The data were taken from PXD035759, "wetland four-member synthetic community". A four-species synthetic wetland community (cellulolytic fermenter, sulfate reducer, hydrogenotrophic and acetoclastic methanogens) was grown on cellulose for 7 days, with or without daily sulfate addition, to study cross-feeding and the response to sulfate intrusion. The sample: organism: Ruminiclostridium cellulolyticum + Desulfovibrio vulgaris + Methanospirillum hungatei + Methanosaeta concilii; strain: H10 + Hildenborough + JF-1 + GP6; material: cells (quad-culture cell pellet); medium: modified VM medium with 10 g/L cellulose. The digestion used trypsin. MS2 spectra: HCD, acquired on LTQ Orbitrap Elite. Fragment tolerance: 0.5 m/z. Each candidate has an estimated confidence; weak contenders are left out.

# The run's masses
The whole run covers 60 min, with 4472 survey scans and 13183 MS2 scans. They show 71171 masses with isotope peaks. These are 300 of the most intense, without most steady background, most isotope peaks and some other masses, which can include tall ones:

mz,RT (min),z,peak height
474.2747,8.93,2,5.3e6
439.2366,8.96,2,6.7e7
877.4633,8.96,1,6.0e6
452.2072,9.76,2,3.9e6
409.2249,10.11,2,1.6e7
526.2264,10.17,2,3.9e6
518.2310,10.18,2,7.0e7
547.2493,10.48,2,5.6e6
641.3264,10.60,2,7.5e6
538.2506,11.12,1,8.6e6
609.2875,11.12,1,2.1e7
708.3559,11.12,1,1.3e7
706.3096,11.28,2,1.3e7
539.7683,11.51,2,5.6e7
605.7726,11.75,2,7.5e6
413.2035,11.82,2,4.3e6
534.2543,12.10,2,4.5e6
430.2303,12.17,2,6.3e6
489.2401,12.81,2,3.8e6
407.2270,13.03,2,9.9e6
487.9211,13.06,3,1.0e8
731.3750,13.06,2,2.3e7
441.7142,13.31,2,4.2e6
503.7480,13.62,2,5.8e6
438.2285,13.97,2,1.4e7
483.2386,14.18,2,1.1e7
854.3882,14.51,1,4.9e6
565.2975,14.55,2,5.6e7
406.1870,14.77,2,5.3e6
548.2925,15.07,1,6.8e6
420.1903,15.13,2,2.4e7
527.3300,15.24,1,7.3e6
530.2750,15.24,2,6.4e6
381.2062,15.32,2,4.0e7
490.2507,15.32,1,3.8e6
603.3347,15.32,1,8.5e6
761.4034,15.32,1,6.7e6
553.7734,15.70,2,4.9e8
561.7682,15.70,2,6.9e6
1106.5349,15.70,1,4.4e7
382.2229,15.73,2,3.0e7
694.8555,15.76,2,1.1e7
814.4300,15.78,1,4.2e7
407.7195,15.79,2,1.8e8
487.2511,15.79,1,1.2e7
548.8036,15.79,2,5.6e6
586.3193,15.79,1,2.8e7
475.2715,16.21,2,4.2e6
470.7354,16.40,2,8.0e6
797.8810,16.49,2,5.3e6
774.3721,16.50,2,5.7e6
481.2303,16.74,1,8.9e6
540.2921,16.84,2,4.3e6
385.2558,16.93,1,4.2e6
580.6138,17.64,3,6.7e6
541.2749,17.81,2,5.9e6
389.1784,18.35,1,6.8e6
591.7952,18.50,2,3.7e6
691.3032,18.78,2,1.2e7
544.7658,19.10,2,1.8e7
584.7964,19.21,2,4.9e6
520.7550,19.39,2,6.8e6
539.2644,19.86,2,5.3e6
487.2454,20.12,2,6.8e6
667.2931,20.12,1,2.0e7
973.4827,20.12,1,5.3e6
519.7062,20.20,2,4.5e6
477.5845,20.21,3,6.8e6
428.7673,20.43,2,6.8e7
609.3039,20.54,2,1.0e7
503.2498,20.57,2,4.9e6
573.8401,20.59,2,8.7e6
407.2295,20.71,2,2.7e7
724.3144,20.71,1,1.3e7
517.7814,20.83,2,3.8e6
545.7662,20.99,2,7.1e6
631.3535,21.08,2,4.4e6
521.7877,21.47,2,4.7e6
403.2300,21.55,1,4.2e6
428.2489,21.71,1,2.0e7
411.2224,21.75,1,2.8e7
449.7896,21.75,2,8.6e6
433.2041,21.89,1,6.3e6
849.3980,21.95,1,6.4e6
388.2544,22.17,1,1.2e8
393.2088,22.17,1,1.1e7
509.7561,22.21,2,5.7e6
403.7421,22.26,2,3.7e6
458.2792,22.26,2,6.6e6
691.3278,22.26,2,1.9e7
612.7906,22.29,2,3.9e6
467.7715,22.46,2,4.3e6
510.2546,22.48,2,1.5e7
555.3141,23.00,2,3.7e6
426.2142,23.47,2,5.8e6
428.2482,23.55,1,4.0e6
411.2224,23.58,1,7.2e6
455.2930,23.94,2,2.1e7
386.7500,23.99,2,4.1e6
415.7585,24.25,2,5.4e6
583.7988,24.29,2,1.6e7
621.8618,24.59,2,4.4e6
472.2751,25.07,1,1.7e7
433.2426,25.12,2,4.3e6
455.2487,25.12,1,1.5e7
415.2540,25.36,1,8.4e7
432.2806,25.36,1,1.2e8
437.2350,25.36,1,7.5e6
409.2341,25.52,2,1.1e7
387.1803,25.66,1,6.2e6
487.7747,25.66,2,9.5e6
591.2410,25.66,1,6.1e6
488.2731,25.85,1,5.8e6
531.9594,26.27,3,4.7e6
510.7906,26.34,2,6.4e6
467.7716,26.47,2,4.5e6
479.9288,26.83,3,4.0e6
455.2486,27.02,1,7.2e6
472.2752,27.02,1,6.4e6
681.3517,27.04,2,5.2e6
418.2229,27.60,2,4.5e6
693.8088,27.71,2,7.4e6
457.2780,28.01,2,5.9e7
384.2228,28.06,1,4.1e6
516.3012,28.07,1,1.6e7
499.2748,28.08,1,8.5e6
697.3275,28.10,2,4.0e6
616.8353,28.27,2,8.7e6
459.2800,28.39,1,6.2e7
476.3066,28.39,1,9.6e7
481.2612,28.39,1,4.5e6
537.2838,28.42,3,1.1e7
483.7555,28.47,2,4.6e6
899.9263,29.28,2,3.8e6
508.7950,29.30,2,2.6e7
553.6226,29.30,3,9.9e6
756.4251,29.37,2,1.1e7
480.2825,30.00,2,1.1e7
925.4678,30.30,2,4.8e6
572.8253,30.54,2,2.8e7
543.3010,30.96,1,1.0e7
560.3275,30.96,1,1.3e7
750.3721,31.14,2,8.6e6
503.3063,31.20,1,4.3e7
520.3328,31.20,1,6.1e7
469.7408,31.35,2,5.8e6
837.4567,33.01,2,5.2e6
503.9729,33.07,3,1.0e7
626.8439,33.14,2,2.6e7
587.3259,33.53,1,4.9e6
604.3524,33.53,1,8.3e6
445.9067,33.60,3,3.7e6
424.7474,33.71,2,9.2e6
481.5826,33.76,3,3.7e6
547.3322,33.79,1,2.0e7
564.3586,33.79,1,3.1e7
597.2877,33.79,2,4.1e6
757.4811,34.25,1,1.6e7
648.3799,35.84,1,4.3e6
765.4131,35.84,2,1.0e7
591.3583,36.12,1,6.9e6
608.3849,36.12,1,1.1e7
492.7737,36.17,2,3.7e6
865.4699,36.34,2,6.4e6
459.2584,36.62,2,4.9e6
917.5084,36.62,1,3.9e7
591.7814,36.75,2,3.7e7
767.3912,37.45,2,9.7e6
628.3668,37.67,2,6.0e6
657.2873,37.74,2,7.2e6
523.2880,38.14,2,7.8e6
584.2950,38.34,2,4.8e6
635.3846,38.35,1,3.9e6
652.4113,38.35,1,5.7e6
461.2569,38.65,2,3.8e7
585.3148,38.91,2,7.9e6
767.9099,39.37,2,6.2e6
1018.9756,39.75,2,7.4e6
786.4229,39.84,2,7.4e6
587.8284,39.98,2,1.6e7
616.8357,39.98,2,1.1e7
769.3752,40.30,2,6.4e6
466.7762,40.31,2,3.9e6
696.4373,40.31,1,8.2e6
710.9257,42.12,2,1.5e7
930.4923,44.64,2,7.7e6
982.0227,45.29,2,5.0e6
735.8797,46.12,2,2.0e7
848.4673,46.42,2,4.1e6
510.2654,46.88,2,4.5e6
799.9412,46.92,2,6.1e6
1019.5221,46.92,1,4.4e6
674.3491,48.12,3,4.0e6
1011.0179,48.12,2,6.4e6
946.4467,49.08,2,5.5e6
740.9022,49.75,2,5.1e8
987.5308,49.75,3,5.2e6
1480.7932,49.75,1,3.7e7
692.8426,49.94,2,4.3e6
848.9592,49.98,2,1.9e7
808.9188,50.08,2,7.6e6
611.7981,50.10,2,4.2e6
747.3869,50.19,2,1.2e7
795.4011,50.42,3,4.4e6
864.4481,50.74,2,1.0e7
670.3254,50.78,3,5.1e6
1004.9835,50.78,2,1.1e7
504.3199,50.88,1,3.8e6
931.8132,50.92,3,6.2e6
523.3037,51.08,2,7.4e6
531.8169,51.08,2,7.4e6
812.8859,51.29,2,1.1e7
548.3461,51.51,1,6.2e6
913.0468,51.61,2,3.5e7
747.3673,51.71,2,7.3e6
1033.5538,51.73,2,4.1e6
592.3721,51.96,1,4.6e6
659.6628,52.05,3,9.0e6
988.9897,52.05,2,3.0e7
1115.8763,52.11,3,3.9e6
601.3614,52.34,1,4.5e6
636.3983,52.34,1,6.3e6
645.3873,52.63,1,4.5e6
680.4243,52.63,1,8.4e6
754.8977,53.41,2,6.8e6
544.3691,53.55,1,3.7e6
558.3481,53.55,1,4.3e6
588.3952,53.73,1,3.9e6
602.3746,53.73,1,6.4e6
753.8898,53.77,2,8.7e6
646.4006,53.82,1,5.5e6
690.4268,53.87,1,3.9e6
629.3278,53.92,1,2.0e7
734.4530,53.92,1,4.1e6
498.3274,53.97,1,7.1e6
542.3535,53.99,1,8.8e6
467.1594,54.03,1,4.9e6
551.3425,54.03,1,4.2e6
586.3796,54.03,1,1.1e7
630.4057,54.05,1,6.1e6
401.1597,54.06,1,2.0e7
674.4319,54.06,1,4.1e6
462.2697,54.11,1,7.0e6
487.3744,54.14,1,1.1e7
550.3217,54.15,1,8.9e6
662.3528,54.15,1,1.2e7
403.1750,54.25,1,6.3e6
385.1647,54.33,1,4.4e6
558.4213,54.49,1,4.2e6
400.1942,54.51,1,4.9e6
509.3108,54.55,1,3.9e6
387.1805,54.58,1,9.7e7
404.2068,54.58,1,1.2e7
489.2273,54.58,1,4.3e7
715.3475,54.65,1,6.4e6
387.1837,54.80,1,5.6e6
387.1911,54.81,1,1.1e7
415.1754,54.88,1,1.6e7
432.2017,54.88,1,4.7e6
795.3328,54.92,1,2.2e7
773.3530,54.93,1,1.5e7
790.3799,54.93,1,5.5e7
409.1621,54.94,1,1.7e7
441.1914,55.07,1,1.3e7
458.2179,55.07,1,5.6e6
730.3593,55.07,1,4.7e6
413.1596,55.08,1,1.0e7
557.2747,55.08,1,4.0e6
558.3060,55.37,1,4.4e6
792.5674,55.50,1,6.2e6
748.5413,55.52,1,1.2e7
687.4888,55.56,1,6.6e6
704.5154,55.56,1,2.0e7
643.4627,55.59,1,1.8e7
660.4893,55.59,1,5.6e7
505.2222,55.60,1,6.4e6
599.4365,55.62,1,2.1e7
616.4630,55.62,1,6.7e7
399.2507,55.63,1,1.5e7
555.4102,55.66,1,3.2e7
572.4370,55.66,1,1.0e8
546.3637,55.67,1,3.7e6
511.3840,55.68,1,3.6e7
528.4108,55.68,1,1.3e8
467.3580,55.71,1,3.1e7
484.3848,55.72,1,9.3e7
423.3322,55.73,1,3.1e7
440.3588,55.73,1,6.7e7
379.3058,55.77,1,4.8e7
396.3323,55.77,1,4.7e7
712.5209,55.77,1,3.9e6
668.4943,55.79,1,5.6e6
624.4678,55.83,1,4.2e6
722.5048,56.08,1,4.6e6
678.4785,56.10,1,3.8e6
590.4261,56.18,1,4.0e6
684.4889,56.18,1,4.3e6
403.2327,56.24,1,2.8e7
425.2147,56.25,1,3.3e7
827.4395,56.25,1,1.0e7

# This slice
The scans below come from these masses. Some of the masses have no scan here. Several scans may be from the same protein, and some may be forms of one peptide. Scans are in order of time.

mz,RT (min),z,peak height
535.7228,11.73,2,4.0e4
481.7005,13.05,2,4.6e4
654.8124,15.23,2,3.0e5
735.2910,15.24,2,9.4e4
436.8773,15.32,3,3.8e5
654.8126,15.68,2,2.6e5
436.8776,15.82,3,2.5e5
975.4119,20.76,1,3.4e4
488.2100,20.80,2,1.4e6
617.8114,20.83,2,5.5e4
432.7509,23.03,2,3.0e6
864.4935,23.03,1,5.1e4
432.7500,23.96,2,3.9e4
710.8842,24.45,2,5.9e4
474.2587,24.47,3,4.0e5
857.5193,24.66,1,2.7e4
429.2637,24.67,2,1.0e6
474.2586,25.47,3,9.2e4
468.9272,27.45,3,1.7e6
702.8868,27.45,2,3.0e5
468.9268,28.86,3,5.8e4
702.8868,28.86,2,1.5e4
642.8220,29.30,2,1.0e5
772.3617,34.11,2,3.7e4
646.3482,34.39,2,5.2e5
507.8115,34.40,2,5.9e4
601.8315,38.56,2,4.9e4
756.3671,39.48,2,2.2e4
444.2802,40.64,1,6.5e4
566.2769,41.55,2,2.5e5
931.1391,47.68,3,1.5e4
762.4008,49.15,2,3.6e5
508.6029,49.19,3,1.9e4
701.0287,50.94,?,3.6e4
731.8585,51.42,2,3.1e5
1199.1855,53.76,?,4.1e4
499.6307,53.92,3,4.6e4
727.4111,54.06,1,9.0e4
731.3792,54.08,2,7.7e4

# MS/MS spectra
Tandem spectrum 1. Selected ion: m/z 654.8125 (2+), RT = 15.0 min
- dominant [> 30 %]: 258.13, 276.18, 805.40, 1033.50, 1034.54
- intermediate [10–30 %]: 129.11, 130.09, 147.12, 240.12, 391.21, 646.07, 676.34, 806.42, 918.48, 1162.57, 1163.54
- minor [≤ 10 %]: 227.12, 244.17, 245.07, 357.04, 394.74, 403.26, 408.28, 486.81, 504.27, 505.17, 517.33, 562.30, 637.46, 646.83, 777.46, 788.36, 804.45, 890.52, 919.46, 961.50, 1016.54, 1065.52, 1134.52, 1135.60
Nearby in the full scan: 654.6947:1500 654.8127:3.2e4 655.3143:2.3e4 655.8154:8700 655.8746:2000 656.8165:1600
Putative peptide: SRFNGNELDEK
Posterior probability: 99%
Protein: D-3-phosphoglycerate dehydrogenase (Ccel_1189, B8I0H1)
Peak annotations:
147.12	y1
276.18	y2
504.27	y4
804.45	y7
1065.52	y9
244.17	b2
562.30	b5
676.34	b6
805.40	b7
1033.50	b9
517.33	b9^2+
1162.57	b10
129.11	y1-18
258.13	y2-18
227.12	b2-17
788.36	b7-17
1016.54	b9-17
777.46	a7
890.52	a8
1134.52	a10
391.21	y3 or b3
918.48	y8 or b8
646.07	prec-18^2+
806.42	b7 M+1
1034.54	b9 M+1
1163.54	b10 M+1

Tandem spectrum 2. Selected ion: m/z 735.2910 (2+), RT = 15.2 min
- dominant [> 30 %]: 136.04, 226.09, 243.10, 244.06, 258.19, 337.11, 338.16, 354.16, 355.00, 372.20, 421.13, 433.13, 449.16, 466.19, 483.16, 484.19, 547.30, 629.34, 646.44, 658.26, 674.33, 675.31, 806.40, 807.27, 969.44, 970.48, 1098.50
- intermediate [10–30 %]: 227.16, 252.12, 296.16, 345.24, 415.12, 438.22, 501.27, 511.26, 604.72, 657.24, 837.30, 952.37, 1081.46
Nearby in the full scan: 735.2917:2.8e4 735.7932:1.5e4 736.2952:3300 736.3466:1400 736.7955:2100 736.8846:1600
Putative peptide: ENQEYMQNHYN
Posterior probability: 99%
Protein: Uncharacterized protein (Ccel_2975, B8I8T7)
Peak annotations:
296.16	y2
433.13	y3
547.30	y4
675.31	y5
806.40	y6
969.44	y7
1098.50	y8
372.20	b3
501.27	b4
415.12	y3-18
952.37	y7-17
1081.46	y8-17
604.72	y9-18^2+
226.09	b2-18
354.16	b3-18
483.16	b4-18
136.04	imm Y
807.27	y6 M+1
970.48	y7 M+1

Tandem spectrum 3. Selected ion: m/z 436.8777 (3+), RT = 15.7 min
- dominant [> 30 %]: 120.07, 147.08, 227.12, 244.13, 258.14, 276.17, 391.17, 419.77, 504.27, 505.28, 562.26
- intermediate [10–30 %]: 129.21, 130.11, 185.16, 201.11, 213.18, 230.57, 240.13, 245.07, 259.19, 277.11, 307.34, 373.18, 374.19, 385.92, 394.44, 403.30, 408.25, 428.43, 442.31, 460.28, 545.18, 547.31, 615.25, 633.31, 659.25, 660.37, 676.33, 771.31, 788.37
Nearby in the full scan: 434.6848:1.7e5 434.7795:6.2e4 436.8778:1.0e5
The same neutral mass as scan 1, in a different charge state. Recurring here: that scan's b2, b5, b6, y1, y2 and y4.
Putative peptide: SRFNGNELDEK
Posterior probability: 99%
Protein: D-3-phosphoglycerate dehydrogenase (Ccel_1189, B8I0H1)
Peak annotations:
147.08	y1
276.17	y2
504.27	y4
633.31	y5
244.13	b2
562.26	b5
676.33	b6
403.30	b7^2+
258.14	y2-18
615.25	y5-18
227.12	b2-17
788.37	b7-17
373.18	b3-18 or y3-18
391.17	y3 or b3
120.07	imm F

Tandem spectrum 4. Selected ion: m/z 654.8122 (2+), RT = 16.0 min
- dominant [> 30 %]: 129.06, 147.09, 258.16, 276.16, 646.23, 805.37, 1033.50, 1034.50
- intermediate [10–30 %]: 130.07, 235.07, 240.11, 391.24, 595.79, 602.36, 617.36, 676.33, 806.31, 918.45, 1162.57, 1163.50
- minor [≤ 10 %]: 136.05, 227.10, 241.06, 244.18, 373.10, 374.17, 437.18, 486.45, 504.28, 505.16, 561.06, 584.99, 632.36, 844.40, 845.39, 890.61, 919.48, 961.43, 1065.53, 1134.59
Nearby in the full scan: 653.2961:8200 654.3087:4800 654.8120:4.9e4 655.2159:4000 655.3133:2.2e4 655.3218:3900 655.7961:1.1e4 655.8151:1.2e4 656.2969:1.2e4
Same precursor as scan 1. Recurring here: that scan's b6, b7, b9, b10, y1, y2, y4 and y9.
Putative peptide: SRFNGNELDEK
Posterior probability: 99%
Protein: D-3-phosphoglycerate dehydrogenase (Ccel_1189, B8I0H1)
Peak annotations:
147.09	y1
276.16	y2
504.28	y4
1065.53	y9
244.18	b2
505.16	b4
676.33	b6
805.37	b7
1033.50	b9
1162.57	b10
129.06	y1-18
258.16	y2-18
602.36	y10-18^2+
227.10	b2-17
890.61	a8
1134.59	a10
374.17	b3-17 or y3-17
391.24	y3 or b3
918.45	y8 or b8
646.23	prec-18^2+
806.31	b7 M+1
1034.50	b9 M+1
1163.50	b10 M+1

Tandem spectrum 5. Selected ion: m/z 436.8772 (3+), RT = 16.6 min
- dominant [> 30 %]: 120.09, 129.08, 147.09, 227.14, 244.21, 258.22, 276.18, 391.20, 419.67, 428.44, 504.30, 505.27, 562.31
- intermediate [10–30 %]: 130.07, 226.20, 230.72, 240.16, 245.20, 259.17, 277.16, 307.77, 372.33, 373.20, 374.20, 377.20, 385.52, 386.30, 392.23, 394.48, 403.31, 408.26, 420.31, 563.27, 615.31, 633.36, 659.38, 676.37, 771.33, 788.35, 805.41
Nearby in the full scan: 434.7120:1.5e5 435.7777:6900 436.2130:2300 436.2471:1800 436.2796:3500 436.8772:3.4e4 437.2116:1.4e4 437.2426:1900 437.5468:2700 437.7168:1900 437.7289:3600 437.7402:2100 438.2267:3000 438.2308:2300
Same neutral mass as scan 4, in a different charge state. Recurring here: that scan's b2, b6, b7, y1, y2 and y4.
Putative peptide: SRFNGNELDEK
Posterior probability: 99%
Protein: D-3-phosphoglycerate dehydrogenase (Ccel_1189, B8I0H1)
Peak annotations:
147.09	y1
276.18	y2
504.30	y4
633.36	y5
244.21	b2
562.31	b5
676.37	b6
805.41	b7
129.08	y1-18
615.31	y5-18
226.20	b2-18
227.14	b2-17
788.35	b7-17
373.20	b3-18 or y3-18
391.20	y3 or b3
120.09	imm F
563.27	b5 M+1

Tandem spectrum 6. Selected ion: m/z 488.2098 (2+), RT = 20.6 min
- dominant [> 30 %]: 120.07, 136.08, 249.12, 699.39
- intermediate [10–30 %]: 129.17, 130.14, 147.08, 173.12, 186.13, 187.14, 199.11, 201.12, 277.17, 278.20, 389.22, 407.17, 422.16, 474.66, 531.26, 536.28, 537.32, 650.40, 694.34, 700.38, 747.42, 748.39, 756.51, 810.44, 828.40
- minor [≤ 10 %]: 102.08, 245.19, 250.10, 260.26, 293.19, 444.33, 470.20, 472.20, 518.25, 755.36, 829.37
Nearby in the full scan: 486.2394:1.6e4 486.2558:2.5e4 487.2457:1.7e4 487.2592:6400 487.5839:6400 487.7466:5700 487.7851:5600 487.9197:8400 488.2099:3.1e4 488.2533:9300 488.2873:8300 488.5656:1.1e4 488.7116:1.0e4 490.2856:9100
Putative peptide: FEYEEMK
Posterior probability: 99%
Protein: DivIVA family protein (Ccel_0600, B8I757)
Peak annotations:
147.08	y1
278.20	y2
407.17	y3
536.28	y4
699.39	y5
828.40	y6
277.17	b2
129.17	y1-18
389.22	y3-18
518.25	y4-18
422.16	b3-18
249.12	a2
136.08	imm Y
700.38	y5 M+1

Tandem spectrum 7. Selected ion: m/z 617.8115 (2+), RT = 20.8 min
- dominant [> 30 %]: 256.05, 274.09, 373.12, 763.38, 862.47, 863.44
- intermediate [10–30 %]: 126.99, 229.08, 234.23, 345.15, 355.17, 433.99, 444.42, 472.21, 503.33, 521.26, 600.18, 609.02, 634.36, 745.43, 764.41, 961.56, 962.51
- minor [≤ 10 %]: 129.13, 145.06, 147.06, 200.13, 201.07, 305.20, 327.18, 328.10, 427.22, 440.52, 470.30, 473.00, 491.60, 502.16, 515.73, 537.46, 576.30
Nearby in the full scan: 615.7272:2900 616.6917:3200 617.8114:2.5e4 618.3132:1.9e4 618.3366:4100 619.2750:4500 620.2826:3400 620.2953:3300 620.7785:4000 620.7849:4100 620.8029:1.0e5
Putative peptide: GSQ(+0.98)VVELSEASK
Posterior probability: 99%
Protein: Methyl-accepting chemotaxis sensory transducer (Ccel_0287, B8I594)
Peak annotations:
147.06	y1
234.23	y2
305.20	y3
521.26	y5
634.36	y6
763.38	y7
862.47	y8
961.56	y9
145.06	b2
274.09	b3
373.12	b4
472.21	b5
129.13	y1-18
503.33	y5-18
745.43	y7-18
126.99	b2-18
256.05	b3-18
355.17	b4-18
345.15	a4
609.02	prec-18^2+
764.41	y7 M+1
863.44	y8 M+1
962.51	y9 M+1

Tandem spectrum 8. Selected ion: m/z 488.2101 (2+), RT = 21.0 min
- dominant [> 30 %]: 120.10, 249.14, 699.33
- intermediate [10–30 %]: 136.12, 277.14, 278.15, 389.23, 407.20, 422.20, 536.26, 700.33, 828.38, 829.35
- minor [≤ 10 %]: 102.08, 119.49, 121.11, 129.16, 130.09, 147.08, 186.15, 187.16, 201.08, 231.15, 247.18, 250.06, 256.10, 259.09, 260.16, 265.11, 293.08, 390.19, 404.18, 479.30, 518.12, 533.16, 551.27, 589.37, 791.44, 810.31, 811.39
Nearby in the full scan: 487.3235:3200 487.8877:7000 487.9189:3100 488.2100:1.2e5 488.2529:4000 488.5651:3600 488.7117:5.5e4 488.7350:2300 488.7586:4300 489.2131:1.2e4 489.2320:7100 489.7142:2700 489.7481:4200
The same precursor as scan 6 and at about the same time. Recurring here: scan 6's b2, y1, y2, y3, y4, y5 and y6.
Putative peptide: FEYEEMK
Posterior probability: 99%
Protein: DivIVA family protein (Ccel_0600, B8I757)
Peak annotations:
147.08	y1
278.15	y2
407.20	y3
536.26	y4
699.33	y5
828.38	y6
277.14	b2
829.35	b6
129.16	y1-18
389.23	y3-18
810.31	y6-18
259.09	b2-18
422.20	b3-18
551.27	b4-18
249.14	a2
479.30	prec-18^2+
136.12	imm Y
700.33	y5 M+1

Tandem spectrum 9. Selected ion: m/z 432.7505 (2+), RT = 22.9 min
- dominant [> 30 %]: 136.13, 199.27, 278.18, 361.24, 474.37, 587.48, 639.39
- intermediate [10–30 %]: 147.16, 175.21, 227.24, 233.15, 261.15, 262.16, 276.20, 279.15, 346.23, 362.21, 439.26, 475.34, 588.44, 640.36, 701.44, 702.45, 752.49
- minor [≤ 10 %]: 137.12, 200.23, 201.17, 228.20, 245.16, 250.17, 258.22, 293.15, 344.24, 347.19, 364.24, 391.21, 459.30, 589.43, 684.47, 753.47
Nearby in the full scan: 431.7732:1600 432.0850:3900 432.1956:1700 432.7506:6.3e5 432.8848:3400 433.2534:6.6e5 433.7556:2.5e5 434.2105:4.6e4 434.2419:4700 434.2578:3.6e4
Putative peptide: YNILVSR
Posterior probability: 99%
Protein: Signal peptidase I (Ccel_2462, B8I626)
Peak annotations:
175.21	y1
262.16	y2
361.24	y3
474.37	y4
587.48	y5
701.44	y6
278.18	b2
391.21	b3
245.16	y2-17
344.24	y3-17
684.47	y6-17
261.15	b2-17
250.17	a2
362.21	y3 M+1
475.34	y4 M+1
588.44	y5 M+1
702.45	y6 M+1

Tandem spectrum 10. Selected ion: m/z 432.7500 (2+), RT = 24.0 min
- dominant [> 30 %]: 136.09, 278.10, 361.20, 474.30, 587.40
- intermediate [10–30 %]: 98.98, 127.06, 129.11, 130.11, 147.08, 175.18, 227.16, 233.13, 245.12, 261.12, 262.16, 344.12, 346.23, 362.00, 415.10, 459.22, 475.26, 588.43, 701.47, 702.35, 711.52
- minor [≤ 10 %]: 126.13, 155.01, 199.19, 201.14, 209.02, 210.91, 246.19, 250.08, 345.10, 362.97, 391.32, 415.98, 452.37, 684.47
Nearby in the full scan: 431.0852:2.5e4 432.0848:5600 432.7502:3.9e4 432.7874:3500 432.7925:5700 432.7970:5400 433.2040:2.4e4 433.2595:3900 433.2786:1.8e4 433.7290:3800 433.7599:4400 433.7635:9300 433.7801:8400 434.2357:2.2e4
The same precursor as scan 9. Recurring here: that scan's b2, b3, y1, y2, y3, y4, y5 and y6.
Putative peptide: YNILVSR
Posterior probability: 99%
Protein: Signal peptidase I (Ccel_2462, B8I626)
Peak annotations:
175.18	y1
262.16	y2
361.20	y3
474.30	y4
587.40	y5
701.47	y6
278.10	b2
391.32	b3
245.12	y2-17
261.12	b2-17
250.08	a2
475.26	y4 M+1
588.43	y5 M+1
702.35	y6 M+1

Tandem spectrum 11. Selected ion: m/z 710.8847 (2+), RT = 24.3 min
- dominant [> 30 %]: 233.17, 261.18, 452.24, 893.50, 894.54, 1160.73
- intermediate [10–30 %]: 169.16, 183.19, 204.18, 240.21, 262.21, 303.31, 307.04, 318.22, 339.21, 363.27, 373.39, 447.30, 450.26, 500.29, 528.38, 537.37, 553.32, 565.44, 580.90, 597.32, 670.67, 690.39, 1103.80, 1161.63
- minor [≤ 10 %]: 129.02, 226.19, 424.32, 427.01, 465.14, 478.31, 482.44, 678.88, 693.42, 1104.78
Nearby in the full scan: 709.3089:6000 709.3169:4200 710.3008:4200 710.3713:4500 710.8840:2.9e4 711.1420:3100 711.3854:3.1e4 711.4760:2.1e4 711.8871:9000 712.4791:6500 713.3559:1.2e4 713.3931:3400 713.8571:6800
Putative peptide: M(+15.99)IGPIPQDHIVGK
Posterior probability: 99%
Protein: Signal peptidase I (Ccel_2462, B8I626)
Peak annotations:
204.18	y2
303.31	y3
553.32	y5
893.50	y8
447.30	y8^2+
1103.80	y10
1160.73	y11
580.90	y11^2+
261.18	b2
318.22	b3
528.38	b5
233.17	a2
500.29	a5
894.54	y8 M+1
1104.78	y10 M+1
1161.63	y11 M+1

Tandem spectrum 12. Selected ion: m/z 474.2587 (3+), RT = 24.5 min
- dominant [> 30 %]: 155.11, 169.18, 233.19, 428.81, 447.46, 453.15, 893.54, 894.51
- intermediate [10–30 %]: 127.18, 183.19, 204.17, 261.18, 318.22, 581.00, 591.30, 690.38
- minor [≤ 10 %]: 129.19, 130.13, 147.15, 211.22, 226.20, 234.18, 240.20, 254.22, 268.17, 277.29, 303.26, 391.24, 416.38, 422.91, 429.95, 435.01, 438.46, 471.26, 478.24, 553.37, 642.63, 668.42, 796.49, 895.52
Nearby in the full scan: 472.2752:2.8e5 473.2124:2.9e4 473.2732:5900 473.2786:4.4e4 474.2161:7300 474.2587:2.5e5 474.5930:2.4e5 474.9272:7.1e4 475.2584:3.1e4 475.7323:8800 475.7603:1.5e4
Same neutral mass as scan 11, at another charge and at about the same time. The peaks in common include scan 11's b2, b3, y2, y3, y5, y8, y8^2+ and y11^2+.
Putative peptide: M(+15.99)IGPIPQDHIVGK
Posterior probability: 99%
Protein: Signal peptidase I (Ccel_2462, B8I626)
Peak annotations:
147.15	y1
204.17	y2
303.26	y3
416.38	y4
553.37	y5
277.29	y5^2+
668.42	y6
796.49	y7
893.54	y8
447.46	y8^2+
581.00	y11^2+
261.18	b2
318.22	b3
435.01	b8^2+
129.19	y1-18
438.46	y8-18^2+
233.19	a2
894.51	y8 M+1

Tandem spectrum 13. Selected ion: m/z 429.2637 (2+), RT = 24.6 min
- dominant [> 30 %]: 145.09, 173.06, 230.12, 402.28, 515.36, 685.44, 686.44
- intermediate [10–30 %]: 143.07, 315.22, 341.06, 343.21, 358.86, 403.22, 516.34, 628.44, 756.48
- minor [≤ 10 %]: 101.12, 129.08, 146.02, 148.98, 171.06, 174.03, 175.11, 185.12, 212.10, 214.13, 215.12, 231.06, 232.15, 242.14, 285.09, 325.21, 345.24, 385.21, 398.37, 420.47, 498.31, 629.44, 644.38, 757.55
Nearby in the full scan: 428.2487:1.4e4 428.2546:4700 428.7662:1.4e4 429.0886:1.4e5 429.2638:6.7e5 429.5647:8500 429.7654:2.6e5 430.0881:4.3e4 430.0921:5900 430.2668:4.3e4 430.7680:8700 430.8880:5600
Putative peptide: TAGIIGLGR
Posterior probability: 99%
Protein: D-3-phosphoglycerate dehydrogenase (Ccel_1189, B8I0H1)
Peak annotations:
175.11	y1
232.15	y2
345.24	y3
402.28	y4
515.36	y5
628.44	y6
685.44	y7
756.48	y8
173.06	b2
230.12	b3
343.21	b4
214.13	y2-18
215.12	y2-17
385.21	y4-17
498.31	y5-17
212.10	b3-18
325.21	b4-18
145.09	a2
403.22	y4 M+1
516.34	y5 M+1
629.44	y6 M+1
686.44	y7 M+1
757.55	y8 M+1

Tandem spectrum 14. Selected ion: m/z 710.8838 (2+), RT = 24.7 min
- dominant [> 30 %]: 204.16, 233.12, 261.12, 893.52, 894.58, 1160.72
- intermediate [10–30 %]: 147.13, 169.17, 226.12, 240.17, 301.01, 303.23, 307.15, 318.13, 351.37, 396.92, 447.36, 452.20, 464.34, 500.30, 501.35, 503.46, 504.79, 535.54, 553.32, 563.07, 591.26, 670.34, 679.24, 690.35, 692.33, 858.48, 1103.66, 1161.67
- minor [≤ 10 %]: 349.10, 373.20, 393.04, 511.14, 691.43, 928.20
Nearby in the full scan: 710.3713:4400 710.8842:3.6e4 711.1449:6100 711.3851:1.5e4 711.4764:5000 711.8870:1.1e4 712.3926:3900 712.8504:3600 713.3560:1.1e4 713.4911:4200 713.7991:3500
Same neutral mass as scan 12, at another charge and at about the same time. Shared peaks include that scan's b2, b3, y1, y2, y3, y5, y8 and y8^2+.
Putative peptide: M(+15.99)IGPIPQDHIVGK
Posterior probability: 99%
Protein: Signal peptidase I (Ccel_2462, B8I626)
Peak annotations:
147.13	y1
204.16	y2
303.23	y3
553.32	y5
893.52	y8
447.36	y8^2+
1103.66	y10
1160.72	y11
261.12	b2
318.13	b3
503.46	b9^2+
233.12	a2
500.30	a5
894.58	y8 M+1
1161.67	y11 M+1

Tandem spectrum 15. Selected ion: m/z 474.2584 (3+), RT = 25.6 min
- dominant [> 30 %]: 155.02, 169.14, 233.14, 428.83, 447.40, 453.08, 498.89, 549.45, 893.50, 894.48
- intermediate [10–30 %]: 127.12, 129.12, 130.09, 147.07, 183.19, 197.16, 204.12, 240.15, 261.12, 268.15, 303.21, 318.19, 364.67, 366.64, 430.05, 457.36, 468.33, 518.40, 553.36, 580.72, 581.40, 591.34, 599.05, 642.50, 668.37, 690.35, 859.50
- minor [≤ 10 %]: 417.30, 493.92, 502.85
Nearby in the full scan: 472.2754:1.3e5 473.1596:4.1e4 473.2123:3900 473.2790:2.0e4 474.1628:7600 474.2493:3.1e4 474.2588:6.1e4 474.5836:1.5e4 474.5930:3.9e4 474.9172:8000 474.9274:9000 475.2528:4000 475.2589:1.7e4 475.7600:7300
The same neutral mass as scan 14, in a different charge state. Shared peaks include scan 14's b2, b3, y1, y2, y3, y5, y8 and y8^2+.
Putative peptide: M(+15.99)IGPIPQDHIVGK
Posterior probability: 99%
Protein: Signal peptidase I (Ccel_2462, B8I626)
Peak annotations:
147.07	y1
204.12	y2
303.21	y3
553.36	y5
668.37	y6
893.50	y8
447.40	y8^2+
580.72	y11^2+
261.12	b2
318.19	b3
129.12	y1-18
233.14	a2
468.33	prec-18^3+
894.48	y8 M+1

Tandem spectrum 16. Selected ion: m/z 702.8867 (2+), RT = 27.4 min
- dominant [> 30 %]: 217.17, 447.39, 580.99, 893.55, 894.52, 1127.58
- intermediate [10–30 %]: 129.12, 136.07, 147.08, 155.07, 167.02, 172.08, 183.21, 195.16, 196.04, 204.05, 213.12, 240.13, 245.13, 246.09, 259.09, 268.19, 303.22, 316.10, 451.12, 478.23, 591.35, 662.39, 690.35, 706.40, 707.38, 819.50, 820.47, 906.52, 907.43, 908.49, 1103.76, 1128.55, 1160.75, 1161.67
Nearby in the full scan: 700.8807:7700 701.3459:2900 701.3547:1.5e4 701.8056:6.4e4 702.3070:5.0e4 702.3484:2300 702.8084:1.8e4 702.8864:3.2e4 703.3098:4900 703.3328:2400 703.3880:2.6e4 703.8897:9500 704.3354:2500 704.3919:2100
Against scan 14, the neutral mass is about 15.99 Da lighter. Shared peaks include scan 14's y1, y2, y3, y8, y8^2+, y10 and y11. Moved by the same mass: that scan's b2 to 245.13.
Putative peptide: MIGPIPQDHIVGK
Posterior probability: 99%
Protein: Signal peptidase I (Ccel_2462, B8I626)
Peak annotations:
147.08	y1
204.05	y2
303.22	y3
893.55	y8
447.39	y8^2+
1103.76	y10
1160.75	y11
580.99	y11^2+
245.13	b2
129.12	y1-18
591.35	b6-18
217.17	a2
894.52	y8 M+1
1161.67	y11 M+1

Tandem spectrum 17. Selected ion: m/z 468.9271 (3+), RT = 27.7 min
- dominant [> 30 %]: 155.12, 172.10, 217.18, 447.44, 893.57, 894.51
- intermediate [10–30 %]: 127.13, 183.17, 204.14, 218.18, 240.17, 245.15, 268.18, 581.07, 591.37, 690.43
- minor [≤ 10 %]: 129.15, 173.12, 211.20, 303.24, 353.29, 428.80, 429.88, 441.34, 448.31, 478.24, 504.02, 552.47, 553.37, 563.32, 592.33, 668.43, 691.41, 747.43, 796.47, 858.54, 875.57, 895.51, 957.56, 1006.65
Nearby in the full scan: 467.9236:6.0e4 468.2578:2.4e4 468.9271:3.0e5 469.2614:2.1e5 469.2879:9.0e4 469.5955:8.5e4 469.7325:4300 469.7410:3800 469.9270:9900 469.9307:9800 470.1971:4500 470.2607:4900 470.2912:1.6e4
The same neutral mass as scan 16, at another charge and at about the same time. Recurring here: scan 16's b2, y2, y3, y8, y8^2+ and y11^2+.
Putative peptide: MIGPIPQDHIVGK
Posterior probability: 99%
Protein: Signal peptidase I (Ccel_2462, B8I626)
Peak annotations:
204.14	y2
303.24	y3
553.37	y5
668.43	y6
796.47	y7
893.57	y8
447.44	y8^2+
1006.65	y9
504.02	y9^2+
552.47	y10^2+
581.07	y11^2+
245.15	b2
129.15	y1-18
875.57	y8-18
591.37	b6-18
217.18	a2
894.51	y8 M+1

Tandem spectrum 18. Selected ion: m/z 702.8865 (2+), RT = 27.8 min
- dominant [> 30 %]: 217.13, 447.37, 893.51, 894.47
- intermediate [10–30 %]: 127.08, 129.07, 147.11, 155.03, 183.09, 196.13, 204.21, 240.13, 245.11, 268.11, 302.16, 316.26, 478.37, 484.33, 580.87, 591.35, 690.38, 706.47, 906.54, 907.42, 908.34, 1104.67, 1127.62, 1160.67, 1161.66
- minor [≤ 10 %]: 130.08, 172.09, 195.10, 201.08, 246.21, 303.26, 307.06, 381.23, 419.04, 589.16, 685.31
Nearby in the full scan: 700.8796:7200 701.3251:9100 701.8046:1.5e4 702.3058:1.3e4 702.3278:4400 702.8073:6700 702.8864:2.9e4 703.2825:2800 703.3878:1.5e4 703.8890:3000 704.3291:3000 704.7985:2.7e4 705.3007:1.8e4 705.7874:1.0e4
Same precursor as scan 16 and at about the same time. The peaks in common include that scan's b2, y1, y2, y3, y8, y8^2+, y11 and y11^2+.
Putative peptide: MIGPIPQDHIVGK
Posterior probability: 99%
Protein: Signal peptidase I (Ccel_2462, B8I626)
Peak annotations:
147.11	y1
204.21	y2
303.26	y3
893.51	y8
447.37	y8^2+
1160.67	y11
580.87	y11^2+
245.11	b2
302.16	b3
129.07	y1-18
381.23	b4-18
591.35	b6-18
217.13	a2
484.33	a5
894.47	y8 M+1
1161.66	y11 M+1

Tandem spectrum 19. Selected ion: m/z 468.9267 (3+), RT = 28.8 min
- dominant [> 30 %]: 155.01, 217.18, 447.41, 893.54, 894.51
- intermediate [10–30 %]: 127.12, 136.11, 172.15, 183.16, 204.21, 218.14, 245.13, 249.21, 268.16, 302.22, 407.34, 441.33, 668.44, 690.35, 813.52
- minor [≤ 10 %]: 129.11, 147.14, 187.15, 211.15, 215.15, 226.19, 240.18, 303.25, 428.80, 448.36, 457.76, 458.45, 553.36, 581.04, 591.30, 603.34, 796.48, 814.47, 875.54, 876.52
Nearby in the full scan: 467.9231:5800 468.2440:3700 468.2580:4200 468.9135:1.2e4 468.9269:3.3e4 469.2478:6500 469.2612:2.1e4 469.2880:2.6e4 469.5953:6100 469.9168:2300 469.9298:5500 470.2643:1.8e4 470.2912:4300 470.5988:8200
The same neutral mass as scan 18, in a different charge state. The peaks in common include that scan's b2, b3, y1, y2, y3, y8, y8^2+ and y11^2+.
Putative peptide: MIGPIPQDHIVGK
Posterior probability: 99%
Protein: Signal peptidase I (Ccel_2462, B8I626)
Peak annotations:
147.14	y1
204.21	y2
303.25	y3
553.36	y5
668.44	y6
796.48	y7
893.54	y8
447.41	y8^2+
581.04	y11^2+
245.13	b2
302.22	b3
129.11	y1-18
187.15	y2-17
875.54	y8-18
217.18	a2
894.51	y8 M+1

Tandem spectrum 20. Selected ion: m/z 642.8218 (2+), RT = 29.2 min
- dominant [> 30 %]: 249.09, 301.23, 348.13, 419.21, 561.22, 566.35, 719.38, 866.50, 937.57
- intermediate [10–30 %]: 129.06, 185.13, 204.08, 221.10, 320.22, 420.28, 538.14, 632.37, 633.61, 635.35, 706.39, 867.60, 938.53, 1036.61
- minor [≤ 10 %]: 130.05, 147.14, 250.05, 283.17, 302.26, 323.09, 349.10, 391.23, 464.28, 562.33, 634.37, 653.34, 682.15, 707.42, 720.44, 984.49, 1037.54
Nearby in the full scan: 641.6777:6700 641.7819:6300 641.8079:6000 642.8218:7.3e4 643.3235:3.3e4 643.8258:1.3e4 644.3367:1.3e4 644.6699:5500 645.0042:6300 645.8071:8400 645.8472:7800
Putative peptide: (-17.03)-QHVAFSAPYPGK
Posterior probability: 99%
Protein: TIGR00266 family protein (Ccel_2602, B8I6T8)
Peak annotations:
147.14	y1
204.08	y2
301.23	y3
464.28	y4
561.22	y5
632.37	y6
719.38	y7
866.50	y8
937.57	y9
1036.61	y10
249.09	b2
348.13	b3
419.21	b4
566.35	b5
653.34	b6
984.49	b9
129.06	y1-18
283.17	y3-18
635.35	b6-18
706.39	b7-18
221.10	a2
320.22	a3
391.23	a4
420.28	b4 M+1
562.33	y5 M+1
720.44	y7 M+1
867.60	y8 M+1
938.53	y9 M+1
1037.54	y10 M+1

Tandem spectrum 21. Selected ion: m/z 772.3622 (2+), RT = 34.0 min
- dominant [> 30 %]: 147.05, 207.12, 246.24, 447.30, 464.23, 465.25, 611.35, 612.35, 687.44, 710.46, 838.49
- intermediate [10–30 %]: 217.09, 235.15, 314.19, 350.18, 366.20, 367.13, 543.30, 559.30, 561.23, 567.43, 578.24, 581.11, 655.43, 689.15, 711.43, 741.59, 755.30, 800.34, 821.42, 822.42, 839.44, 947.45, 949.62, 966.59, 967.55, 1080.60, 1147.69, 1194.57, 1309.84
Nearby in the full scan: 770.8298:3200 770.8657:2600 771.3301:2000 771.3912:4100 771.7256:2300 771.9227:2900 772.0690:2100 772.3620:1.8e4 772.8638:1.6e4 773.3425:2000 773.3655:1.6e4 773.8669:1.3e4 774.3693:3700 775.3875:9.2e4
Putative peptide: FSDNNQQVFW(+31.99)VK
Posterior probability: 90%
Protein: Signal peptidase I (Ccel_2462, B8I626)
Peak annotations:
147.05	y1
246.24	y2
611.35	y4
710.46	y5
838.49	y6
966.59	y7
1080.60	y8
1194.57	y9
1309.84	y10
655.43	y10^2+
235.15	b2
350.18	b3
578.24	b5
821.42	y6-17
949.62	y7-17
217.09	b2-18
561.23	b5-17
207.12	a2
447.30	y3-17 or b4-17
464.23	b4 or y3
612.35	y4 M+1
711.43	y5 M+1
822.42	y6-17 M+1
839.44	y6 M+1

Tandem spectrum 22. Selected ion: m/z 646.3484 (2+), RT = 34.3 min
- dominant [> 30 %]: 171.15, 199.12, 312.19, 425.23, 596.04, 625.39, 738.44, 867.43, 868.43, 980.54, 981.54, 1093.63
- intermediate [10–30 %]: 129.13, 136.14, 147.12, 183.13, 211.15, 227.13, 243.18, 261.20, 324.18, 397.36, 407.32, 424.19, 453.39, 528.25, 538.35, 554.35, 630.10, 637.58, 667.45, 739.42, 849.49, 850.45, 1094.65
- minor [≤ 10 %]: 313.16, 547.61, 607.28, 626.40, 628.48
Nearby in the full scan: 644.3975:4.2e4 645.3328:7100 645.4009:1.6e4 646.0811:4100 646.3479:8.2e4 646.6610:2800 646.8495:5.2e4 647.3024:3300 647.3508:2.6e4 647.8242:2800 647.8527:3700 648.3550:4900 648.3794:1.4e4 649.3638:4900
Putative peptide: TPLLELSNYNK
Posterior probability: 99%
Protein: Cysteine synthase (Ccel_3186, B8I0F0)
Peak annotations:
147.12	y1
261.20	y2
424.19	y3
538.35	y4
625.39	y5
738.44	y6
867.43	y7
980.54	y8
1093.63	y9
547.61	y9^2+
596.04	y10^2+
199.12	b2
312.19	b3
425.23	b4
554.35	b5
667.45	b6
129.13	y1-18
243.18	y2-18
607.28	y5-18
849.49	y7-18
407.32	b4-18
171.15	a2
397.36	a4
637.58	prec-18^2+
136.14	imm Y
626.40	y5 M+1
739.42	y6 M+1
981.54	y8 M+1
1094.65	y9 M+1

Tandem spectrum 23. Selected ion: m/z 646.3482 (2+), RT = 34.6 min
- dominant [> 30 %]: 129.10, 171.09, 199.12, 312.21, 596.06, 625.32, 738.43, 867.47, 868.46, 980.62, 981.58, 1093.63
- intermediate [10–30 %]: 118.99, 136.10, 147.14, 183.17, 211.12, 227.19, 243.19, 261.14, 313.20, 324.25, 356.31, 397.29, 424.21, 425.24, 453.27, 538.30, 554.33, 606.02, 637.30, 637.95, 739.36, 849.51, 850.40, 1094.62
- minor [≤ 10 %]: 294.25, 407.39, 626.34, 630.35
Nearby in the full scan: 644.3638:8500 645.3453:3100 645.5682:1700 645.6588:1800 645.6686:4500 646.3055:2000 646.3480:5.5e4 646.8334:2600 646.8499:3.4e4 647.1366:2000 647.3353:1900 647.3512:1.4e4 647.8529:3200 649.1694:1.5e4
The same precursor as scan 22 and at about the same time. The peaks in common include scan 22's y3, y4, y5, y6, y7, y8, y9 and y10^2+.
Putative peptide: TPLLELSNYNK
Posterior probability: 99%
Protein: Cysteine synthase (Ccel_3186, B8I0F0)
Peak annotations:
147.14	y1
261.14	y2
424.21	y3
538.30	y4
625.32	y5
738.43	y6
867.47	y7
980.62	y8
1093.63	y9
596.06	y10^2+
199.12	b2
312.21	b3
425.24	b4
554.33	b5
129.10	y1-18
243.19	y2-18
849.51	y7-18
294.25	b3-18
407.39	b4-18
171.09	a2
397.29	a4
850.40	y7-17 or b8-18
637.30	prec-18^2+
136.10	imm Y
626.34	y5 M+1
739.36	y6 M+1
981.58	y8 M+1
1094.62	y9 M+1

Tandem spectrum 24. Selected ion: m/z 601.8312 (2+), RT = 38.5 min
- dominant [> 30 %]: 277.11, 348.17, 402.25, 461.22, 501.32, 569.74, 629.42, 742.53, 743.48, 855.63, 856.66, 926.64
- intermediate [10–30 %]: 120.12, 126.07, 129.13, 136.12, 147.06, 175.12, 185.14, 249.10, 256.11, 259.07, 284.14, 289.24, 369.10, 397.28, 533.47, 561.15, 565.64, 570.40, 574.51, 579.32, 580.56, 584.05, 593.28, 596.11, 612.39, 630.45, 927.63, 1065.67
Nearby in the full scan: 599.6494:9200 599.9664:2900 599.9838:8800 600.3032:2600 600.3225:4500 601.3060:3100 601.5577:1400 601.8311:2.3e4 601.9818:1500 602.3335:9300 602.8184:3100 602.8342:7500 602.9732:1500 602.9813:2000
Putative peptide: M(+15.99)EALLQVLNR
Posterior probability: 99%
Protein: Amidohydrolase (Ccel_0798, B8I819)
Peak annotations:
175.12	y1
289.24	y2
402.25	y3
501.32	y4
629.42	y5
742.53	y6
855.63	y7
926.64	y8
277.11	b2
348.17	b3
461.22	b4
612.39	y5-17
259.07	b2-18
120.12	a1
249.10	a2
630.45	y5 M+1
743.48	y6 M+1
856.66	y7 M+1
927.63	y8 M+1

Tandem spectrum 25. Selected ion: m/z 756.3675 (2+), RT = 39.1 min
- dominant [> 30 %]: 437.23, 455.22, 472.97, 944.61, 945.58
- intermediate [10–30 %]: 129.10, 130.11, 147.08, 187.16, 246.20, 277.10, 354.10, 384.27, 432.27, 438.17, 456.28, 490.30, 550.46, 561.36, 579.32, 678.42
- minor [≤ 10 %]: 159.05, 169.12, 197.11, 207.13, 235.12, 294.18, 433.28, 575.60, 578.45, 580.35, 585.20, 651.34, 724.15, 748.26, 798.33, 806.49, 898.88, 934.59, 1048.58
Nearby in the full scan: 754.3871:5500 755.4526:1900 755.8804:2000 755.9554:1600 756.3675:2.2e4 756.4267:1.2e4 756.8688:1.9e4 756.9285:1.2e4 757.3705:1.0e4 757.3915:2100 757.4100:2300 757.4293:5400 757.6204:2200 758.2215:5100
Against scan 21, the neutral mass is about 31.99 Da lighter. Shared peaks include scan 21's b2, y1 and y2. Moved by the same mass: scan 21's y4 to 579.32, y5 to 678.42, y6 to 806.49, y7 to 934.59, y8 to 1048.58.
Putative peptide: FSDNNQQVFWVK
Posterior probability: 99%
Protein: Signal peptidase I (Ccel_2462, B8I626)
Peak annotations:
147.08	y1
246.20	y2
432.27	y3
579.32	y4
678.42	y5
806.49	y6
934.59	y7
1048.58	y8
235.12	b2
129.10	y1-18
130.11	y1-17
561.36	y4-18
207.13	a2
159.05	imm W
580.35	y4 M+1

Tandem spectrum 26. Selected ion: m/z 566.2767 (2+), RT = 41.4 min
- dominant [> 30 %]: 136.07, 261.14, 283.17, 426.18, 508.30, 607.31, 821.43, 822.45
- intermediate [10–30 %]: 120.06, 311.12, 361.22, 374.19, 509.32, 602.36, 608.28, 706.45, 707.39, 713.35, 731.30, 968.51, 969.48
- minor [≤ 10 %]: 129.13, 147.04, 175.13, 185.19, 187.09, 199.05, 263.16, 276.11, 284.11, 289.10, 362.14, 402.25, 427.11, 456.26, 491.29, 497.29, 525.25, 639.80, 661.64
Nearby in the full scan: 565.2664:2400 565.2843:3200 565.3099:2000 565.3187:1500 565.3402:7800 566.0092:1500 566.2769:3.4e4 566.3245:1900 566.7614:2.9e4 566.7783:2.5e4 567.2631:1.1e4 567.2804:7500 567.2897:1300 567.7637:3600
Putative peptide: YFDVVFGER
Posterior probability: 99%
Protein: HAD-superfamily hydrolase, subfamily IA, variant 3 (Ccel_2097, B8I409)
Peak annotations:
175.13	y1
361.22	y3
508.30	y4
607.31	y5
706.45	y6
821.43	y7
968.51	y8
311.12	b2
426.18	b3
525.25	b4
491.29	y4-17
402.25	y7-18^2+
283.17	a2
497.29	a4
120.06	imm F
427.11	b3 M+1
509.32	y4 M+1
608.28	y5 M+1
707.39	y6 M+1
822.45	y7 M+1
969.48	y8 M+1

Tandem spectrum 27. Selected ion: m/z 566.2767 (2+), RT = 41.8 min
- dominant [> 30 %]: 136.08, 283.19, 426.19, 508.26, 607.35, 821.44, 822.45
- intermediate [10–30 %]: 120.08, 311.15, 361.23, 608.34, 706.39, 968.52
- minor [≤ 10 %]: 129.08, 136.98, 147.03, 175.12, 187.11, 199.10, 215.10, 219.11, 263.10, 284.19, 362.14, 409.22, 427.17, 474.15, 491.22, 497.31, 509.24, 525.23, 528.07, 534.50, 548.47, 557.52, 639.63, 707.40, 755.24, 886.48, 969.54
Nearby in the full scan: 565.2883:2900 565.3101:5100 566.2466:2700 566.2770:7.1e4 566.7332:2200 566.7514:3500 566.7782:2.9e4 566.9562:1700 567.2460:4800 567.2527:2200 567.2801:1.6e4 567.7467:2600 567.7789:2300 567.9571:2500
The same precursor as scan 26 and at about the same time. Shared peaks include scan 26's b4, y1, y3, y4, y5, y6, y7 and y8.
Putative peptide: YFDVVFGER
Posterior probability: 99%
Protein: HAD-superfamily hydrolase, subfamily IA, variant 3 (Ccel_2097, B8I409)
Peak annotations:
175.12	y1
361.23	y3
508.26	y4
607.35	y5
706.39	y6
821.44	y7
968.52	y8
311.15	b2
426.19	b3
525.23	b4
491.22	y4-17
283.19	a2
497.31	a4
557.52	prec-18^2+
120.08	imm F
427.17	b3 M+1
509.24	y4 M+1
608.34	y5 M+1
707.40	y6 M+1
822.45	y7 M+1
969.54	y8 M+1

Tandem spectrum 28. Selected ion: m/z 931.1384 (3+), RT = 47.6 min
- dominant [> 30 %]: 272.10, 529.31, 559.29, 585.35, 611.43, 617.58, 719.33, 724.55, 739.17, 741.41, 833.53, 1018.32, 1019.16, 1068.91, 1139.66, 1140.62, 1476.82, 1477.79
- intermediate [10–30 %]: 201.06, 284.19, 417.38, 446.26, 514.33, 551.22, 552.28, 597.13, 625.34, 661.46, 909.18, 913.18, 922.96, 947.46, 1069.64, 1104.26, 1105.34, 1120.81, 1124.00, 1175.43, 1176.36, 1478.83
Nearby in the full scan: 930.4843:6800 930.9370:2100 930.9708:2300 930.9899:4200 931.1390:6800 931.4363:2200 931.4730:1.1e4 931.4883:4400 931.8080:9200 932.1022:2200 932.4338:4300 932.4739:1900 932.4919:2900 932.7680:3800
Putative peptide: AEELAAATPNSFIPGQ(+0.98)FVNPANPAVHK
Posterior probability: 90%
Protein: Cysteine synthase (Ccel_3186, B8I0F0)
Peak annotations:
284.19	y2
551.22	y5
833.53	y8
417.38	y8^2+
947.46	y9
1476.82	y14
739.17	y14^2+
1018.32	y19^2+
1068.91	y20^2+
1104.26	y21^2+
1139.66	y22^2+
1175.43	y23^2+
201.06	b2
514.33	b5
585.35	b6
922.96	b18^2+
1477.79	y14 M+1

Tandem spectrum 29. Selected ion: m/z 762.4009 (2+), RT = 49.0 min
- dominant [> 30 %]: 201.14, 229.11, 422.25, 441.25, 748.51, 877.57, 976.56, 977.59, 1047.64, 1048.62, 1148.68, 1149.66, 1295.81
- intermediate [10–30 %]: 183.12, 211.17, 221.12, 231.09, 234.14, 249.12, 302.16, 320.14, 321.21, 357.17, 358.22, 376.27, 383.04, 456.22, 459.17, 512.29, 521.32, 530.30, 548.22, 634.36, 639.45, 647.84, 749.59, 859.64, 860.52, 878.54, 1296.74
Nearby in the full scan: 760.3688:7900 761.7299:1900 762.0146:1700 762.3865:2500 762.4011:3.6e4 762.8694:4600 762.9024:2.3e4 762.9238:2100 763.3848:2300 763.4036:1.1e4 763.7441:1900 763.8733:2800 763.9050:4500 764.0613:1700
Putative peptide: EVFTAVENLVTSSK
Posterior probability: 99%
Protein: Methyl-accepting chemotaxis sensory transducer (Ccel_0287, B8I594)
Peak annotations:
234.14	y2
321.21	y3
422.25	y4
521.32	y5
634.36	y6
748.51	y7
877.57	y8
976.56	y9
1047.64	y10
1148.68	y11
1295.81	y12
229.11	b2
376.27	b3
548.22	b5
639.45	y12-18^2+
211.17	b2-18
358.22	b3-18
459.17	b4-18
530.30	b5-18
201.14	a2
749.59	y7 M+1
878.54	y8 M+1
977.59	y9 M+1
1048.62	y10 M+1
1149.66	y11 M+1
1296.74	y12 M+1

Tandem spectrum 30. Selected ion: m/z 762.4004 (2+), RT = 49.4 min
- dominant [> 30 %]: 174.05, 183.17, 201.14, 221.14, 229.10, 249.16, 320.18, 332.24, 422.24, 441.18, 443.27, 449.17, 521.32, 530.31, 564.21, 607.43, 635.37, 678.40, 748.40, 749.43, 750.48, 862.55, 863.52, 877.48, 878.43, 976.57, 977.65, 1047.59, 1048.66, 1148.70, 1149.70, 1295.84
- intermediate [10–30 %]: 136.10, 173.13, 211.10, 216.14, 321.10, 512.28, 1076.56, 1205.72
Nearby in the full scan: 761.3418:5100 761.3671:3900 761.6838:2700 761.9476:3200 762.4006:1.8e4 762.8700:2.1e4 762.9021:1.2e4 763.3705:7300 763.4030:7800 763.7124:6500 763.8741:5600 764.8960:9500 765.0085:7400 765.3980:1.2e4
The same precursor as scan 29 and at about the same time. Recurring here: scan 29's y4, y5, y7, y8, y9, y10, y11 and y12.
Putative peptide: EVFTAVENLVTSSK
Posterior probability: 99%
Protein: Methyl-accepting chemotaxis sensory transducer (Ccel_0287, B8I594)
Peak annotations:
422.24	y4
521.32	y5
748.40	y7
877.48	y8
976.57	y9
1047.59	y10
1148.70	y11
1295.84	y12
229.10	b2
216.14	y2-18
211.10	b2-18
530.31	b5-18
201.14	a2
1048.66	y10 M+1

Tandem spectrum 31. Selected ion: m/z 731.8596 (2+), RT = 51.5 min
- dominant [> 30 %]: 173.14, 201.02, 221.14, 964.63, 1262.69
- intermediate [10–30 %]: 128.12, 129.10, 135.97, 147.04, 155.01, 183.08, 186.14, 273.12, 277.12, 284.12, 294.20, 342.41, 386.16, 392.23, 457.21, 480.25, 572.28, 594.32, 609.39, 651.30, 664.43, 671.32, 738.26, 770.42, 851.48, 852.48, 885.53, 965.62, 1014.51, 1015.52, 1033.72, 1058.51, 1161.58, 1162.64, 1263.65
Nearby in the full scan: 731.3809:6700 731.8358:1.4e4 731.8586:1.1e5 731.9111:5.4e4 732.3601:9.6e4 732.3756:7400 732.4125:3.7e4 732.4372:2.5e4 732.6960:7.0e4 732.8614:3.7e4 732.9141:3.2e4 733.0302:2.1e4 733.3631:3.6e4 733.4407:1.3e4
Putative peptide: VTTFEDVVDYFK
Posterior probability: 99%
Protein: Uncharacterized protein (Ccel_2975, B8I8T7)
Peak annotations:
147.04	y1
294.20	y2
457.21	y3
572.28	y4
671.32	y5
770.42	y6
885.53	y7
1014.51	y8
1161.58	y9
1262.69	y10
201.02	b2
129.10	y1-18
277.12	y2-17
183.08	b2-18
284.12	b3-18
173.14	a2
135.97	imm Y
1263.65	y10 M+1

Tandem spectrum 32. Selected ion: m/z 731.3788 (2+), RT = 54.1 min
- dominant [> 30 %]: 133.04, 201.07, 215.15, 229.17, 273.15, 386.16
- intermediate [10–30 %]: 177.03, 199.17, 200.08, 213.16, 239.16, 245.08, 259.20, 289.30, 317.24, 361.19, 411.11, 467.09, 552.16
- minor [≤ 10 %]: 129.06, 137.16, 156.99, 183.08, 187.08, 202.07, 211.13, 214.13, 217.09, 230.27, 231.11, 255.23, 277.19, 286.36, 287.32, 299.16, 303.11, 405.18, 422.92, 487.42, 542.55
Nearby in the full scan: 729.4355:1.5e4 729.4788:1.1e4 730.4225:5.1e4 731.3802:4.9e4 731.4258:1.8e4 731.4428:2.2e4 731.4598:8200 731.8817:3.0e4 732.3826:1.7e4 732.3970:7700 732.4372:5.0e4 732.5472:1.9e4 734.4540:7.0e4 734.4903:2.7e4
Putative peptide: unassigned

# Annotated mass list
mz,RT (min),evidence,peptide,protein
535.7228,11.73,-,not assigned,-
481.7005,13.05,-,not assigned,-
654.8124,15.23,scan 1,SRFNGNELDEK,D-3-phosphoglycerate dehydrogenase (B8I0H1)
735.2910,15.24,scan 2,ENQEYMQNHYN,Uncharacterized protein (B8I8T7)
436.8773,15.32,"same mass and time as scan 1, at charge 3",SRFNGNELDEK,D-3-phosphoglycerate dehydrogenase (B8I0H1)
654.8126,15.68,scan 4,SRFNGNELDEK,D-3-phosphoglycerate dehydrogenase (B8I0H1)
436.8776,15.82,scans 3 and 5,SRFNGNELDEK,D-3-phosphoglycerate dehydrogenase (B8I0H1)
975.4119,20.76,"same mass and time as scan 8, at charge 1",FEYEEMK,DivIVA family protein (B8I757)
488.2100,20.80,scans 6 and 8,FEYEEMK,DivIVA family protein (B8I757)
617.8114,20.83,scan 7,GSQ(+0.98)VVELSEASK,Methyl-accepting chemotaxis sensory transducer (B8I594)
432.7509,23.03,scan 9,YNILVSR,Signal peptidase I (B8I626)
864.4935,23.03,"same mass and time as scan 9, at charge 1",YNILVSR,Signal peptidase I (B8I626)
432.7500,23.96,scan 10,YNILVSR,Signal peptidase I (B8I626)
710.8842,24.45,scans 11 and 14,M(+15.99)IGPIPQDHIVGK,Signal peptidase I (B8I626)
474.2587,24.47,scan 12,M(+15.99)IGPIPQDHIVGK,Signal peptidase I (B8I626)
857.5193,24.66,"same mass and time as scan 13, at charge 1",TAGIIGLGR,D-3-phosphoglycerate dehydrogenase (B8I0H1)
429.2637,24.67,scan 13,TAGIIGLGR,D-3-phosphoglycerate dehydrogenase (B8I0H1)
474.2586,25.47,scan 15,M(+15.99)IGPIPQDHIVGK,Signal peptidase I (B8I626)
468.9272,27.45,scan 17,MIGPIPQDHIVGK,Signal peptidase I (B8I626)
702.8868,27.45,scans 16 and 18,MIGPIPQDHIVGK,Signal peptidase I (B8I626)
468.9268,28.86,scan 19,MIGPIPQDHIVGK,Signal peptidase I (B8I626)
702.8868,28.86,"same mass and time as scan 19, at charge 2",MIGPIPQDHIVGK,Signal peptidase I (B8I626)
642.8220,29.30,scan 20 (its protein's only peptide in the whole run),(-17.03)-QHVAFSAPYPGK,TIGR00266 family protein (B8I6T8) (rests on one peptide)
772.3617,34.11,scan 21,FSDNNQQVFW(+31.99)VK,Signal peptidase I (B8I626)
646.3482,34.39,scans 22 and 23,TPLLELSNYNK,Cysteine synthase (B8I0F0)
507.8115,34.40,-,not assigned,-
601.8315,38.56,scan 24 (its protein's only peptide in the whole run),M(+15.99)EALLQVLNR,Amidohydrolase (B8I819) (rests on one peptide)
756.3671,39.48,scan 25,FSDNNQQVFWVK,Signal peptidase I (B8I626)
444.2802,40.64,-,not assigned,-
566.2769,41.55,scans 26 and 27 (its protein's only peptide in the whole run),YFDVVFGER,"HAD-superfamily hydrolase, subfamily IA, variant 3 (B8I409) (rests on one peptide)"
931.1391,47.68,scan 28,AEELAAATPNSFIPGQ(+0.98)FVNPANPAVHK,Cysteine synthase (B8I0F0)
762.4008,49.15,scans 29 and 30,EVFTAVENLVTSSK,Methyl-accepting chemotaxis sensory transducer (B8I594)
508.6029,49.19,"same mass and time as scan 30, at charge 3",EVFTAVENLVTSSK,Methyl-accepting chemotaxis sensory transducer (B8I594)
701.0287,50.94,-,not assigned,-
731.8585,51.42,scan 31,VTTFEDVVDYFK,Uncharacterized protein (B8I8T7)
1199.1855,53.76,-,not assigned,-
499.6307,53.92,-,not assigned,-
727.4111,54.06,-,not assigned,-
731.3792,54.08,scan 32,not assigned,-

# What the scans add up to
- Scans 1, 3, 4, 5 and 13: 2 peptides of D-3-phosphoglycerate dehydrogenase (Ccel_1189, B8I0H1). These scans cover residues 131-150 of its 535 residues.
- Scans 2 and 31: 2 peptides of Uncharacterized protein (Ccel_2975, B8I8T7). These scans cover residues 233-244 and 260-270 of its 270 residues.
- Scans 7, 29 and 30: 2 peptides of Methyl-accepting chemotaxis sensory transducer (Ccel_0287, B8I594). These scans cover residues 441-454 and 538-549 of its 564 residues.
- Scans 9, 10, 11, 12, 14, 15, 16, 17, 18, 19, 21 and 25: 3 peptides of Signal peptidase I (Ccel_2462, B8I626). These scans cover residues 90-108 and 171-183 of its 189 residues.
- Scans 22, 23 and 28: 2 peptides of Cysteine synthase (Ccel_3186, B8I0F0). These scans cover residues 15-25 and 132-158 of its 310 residues.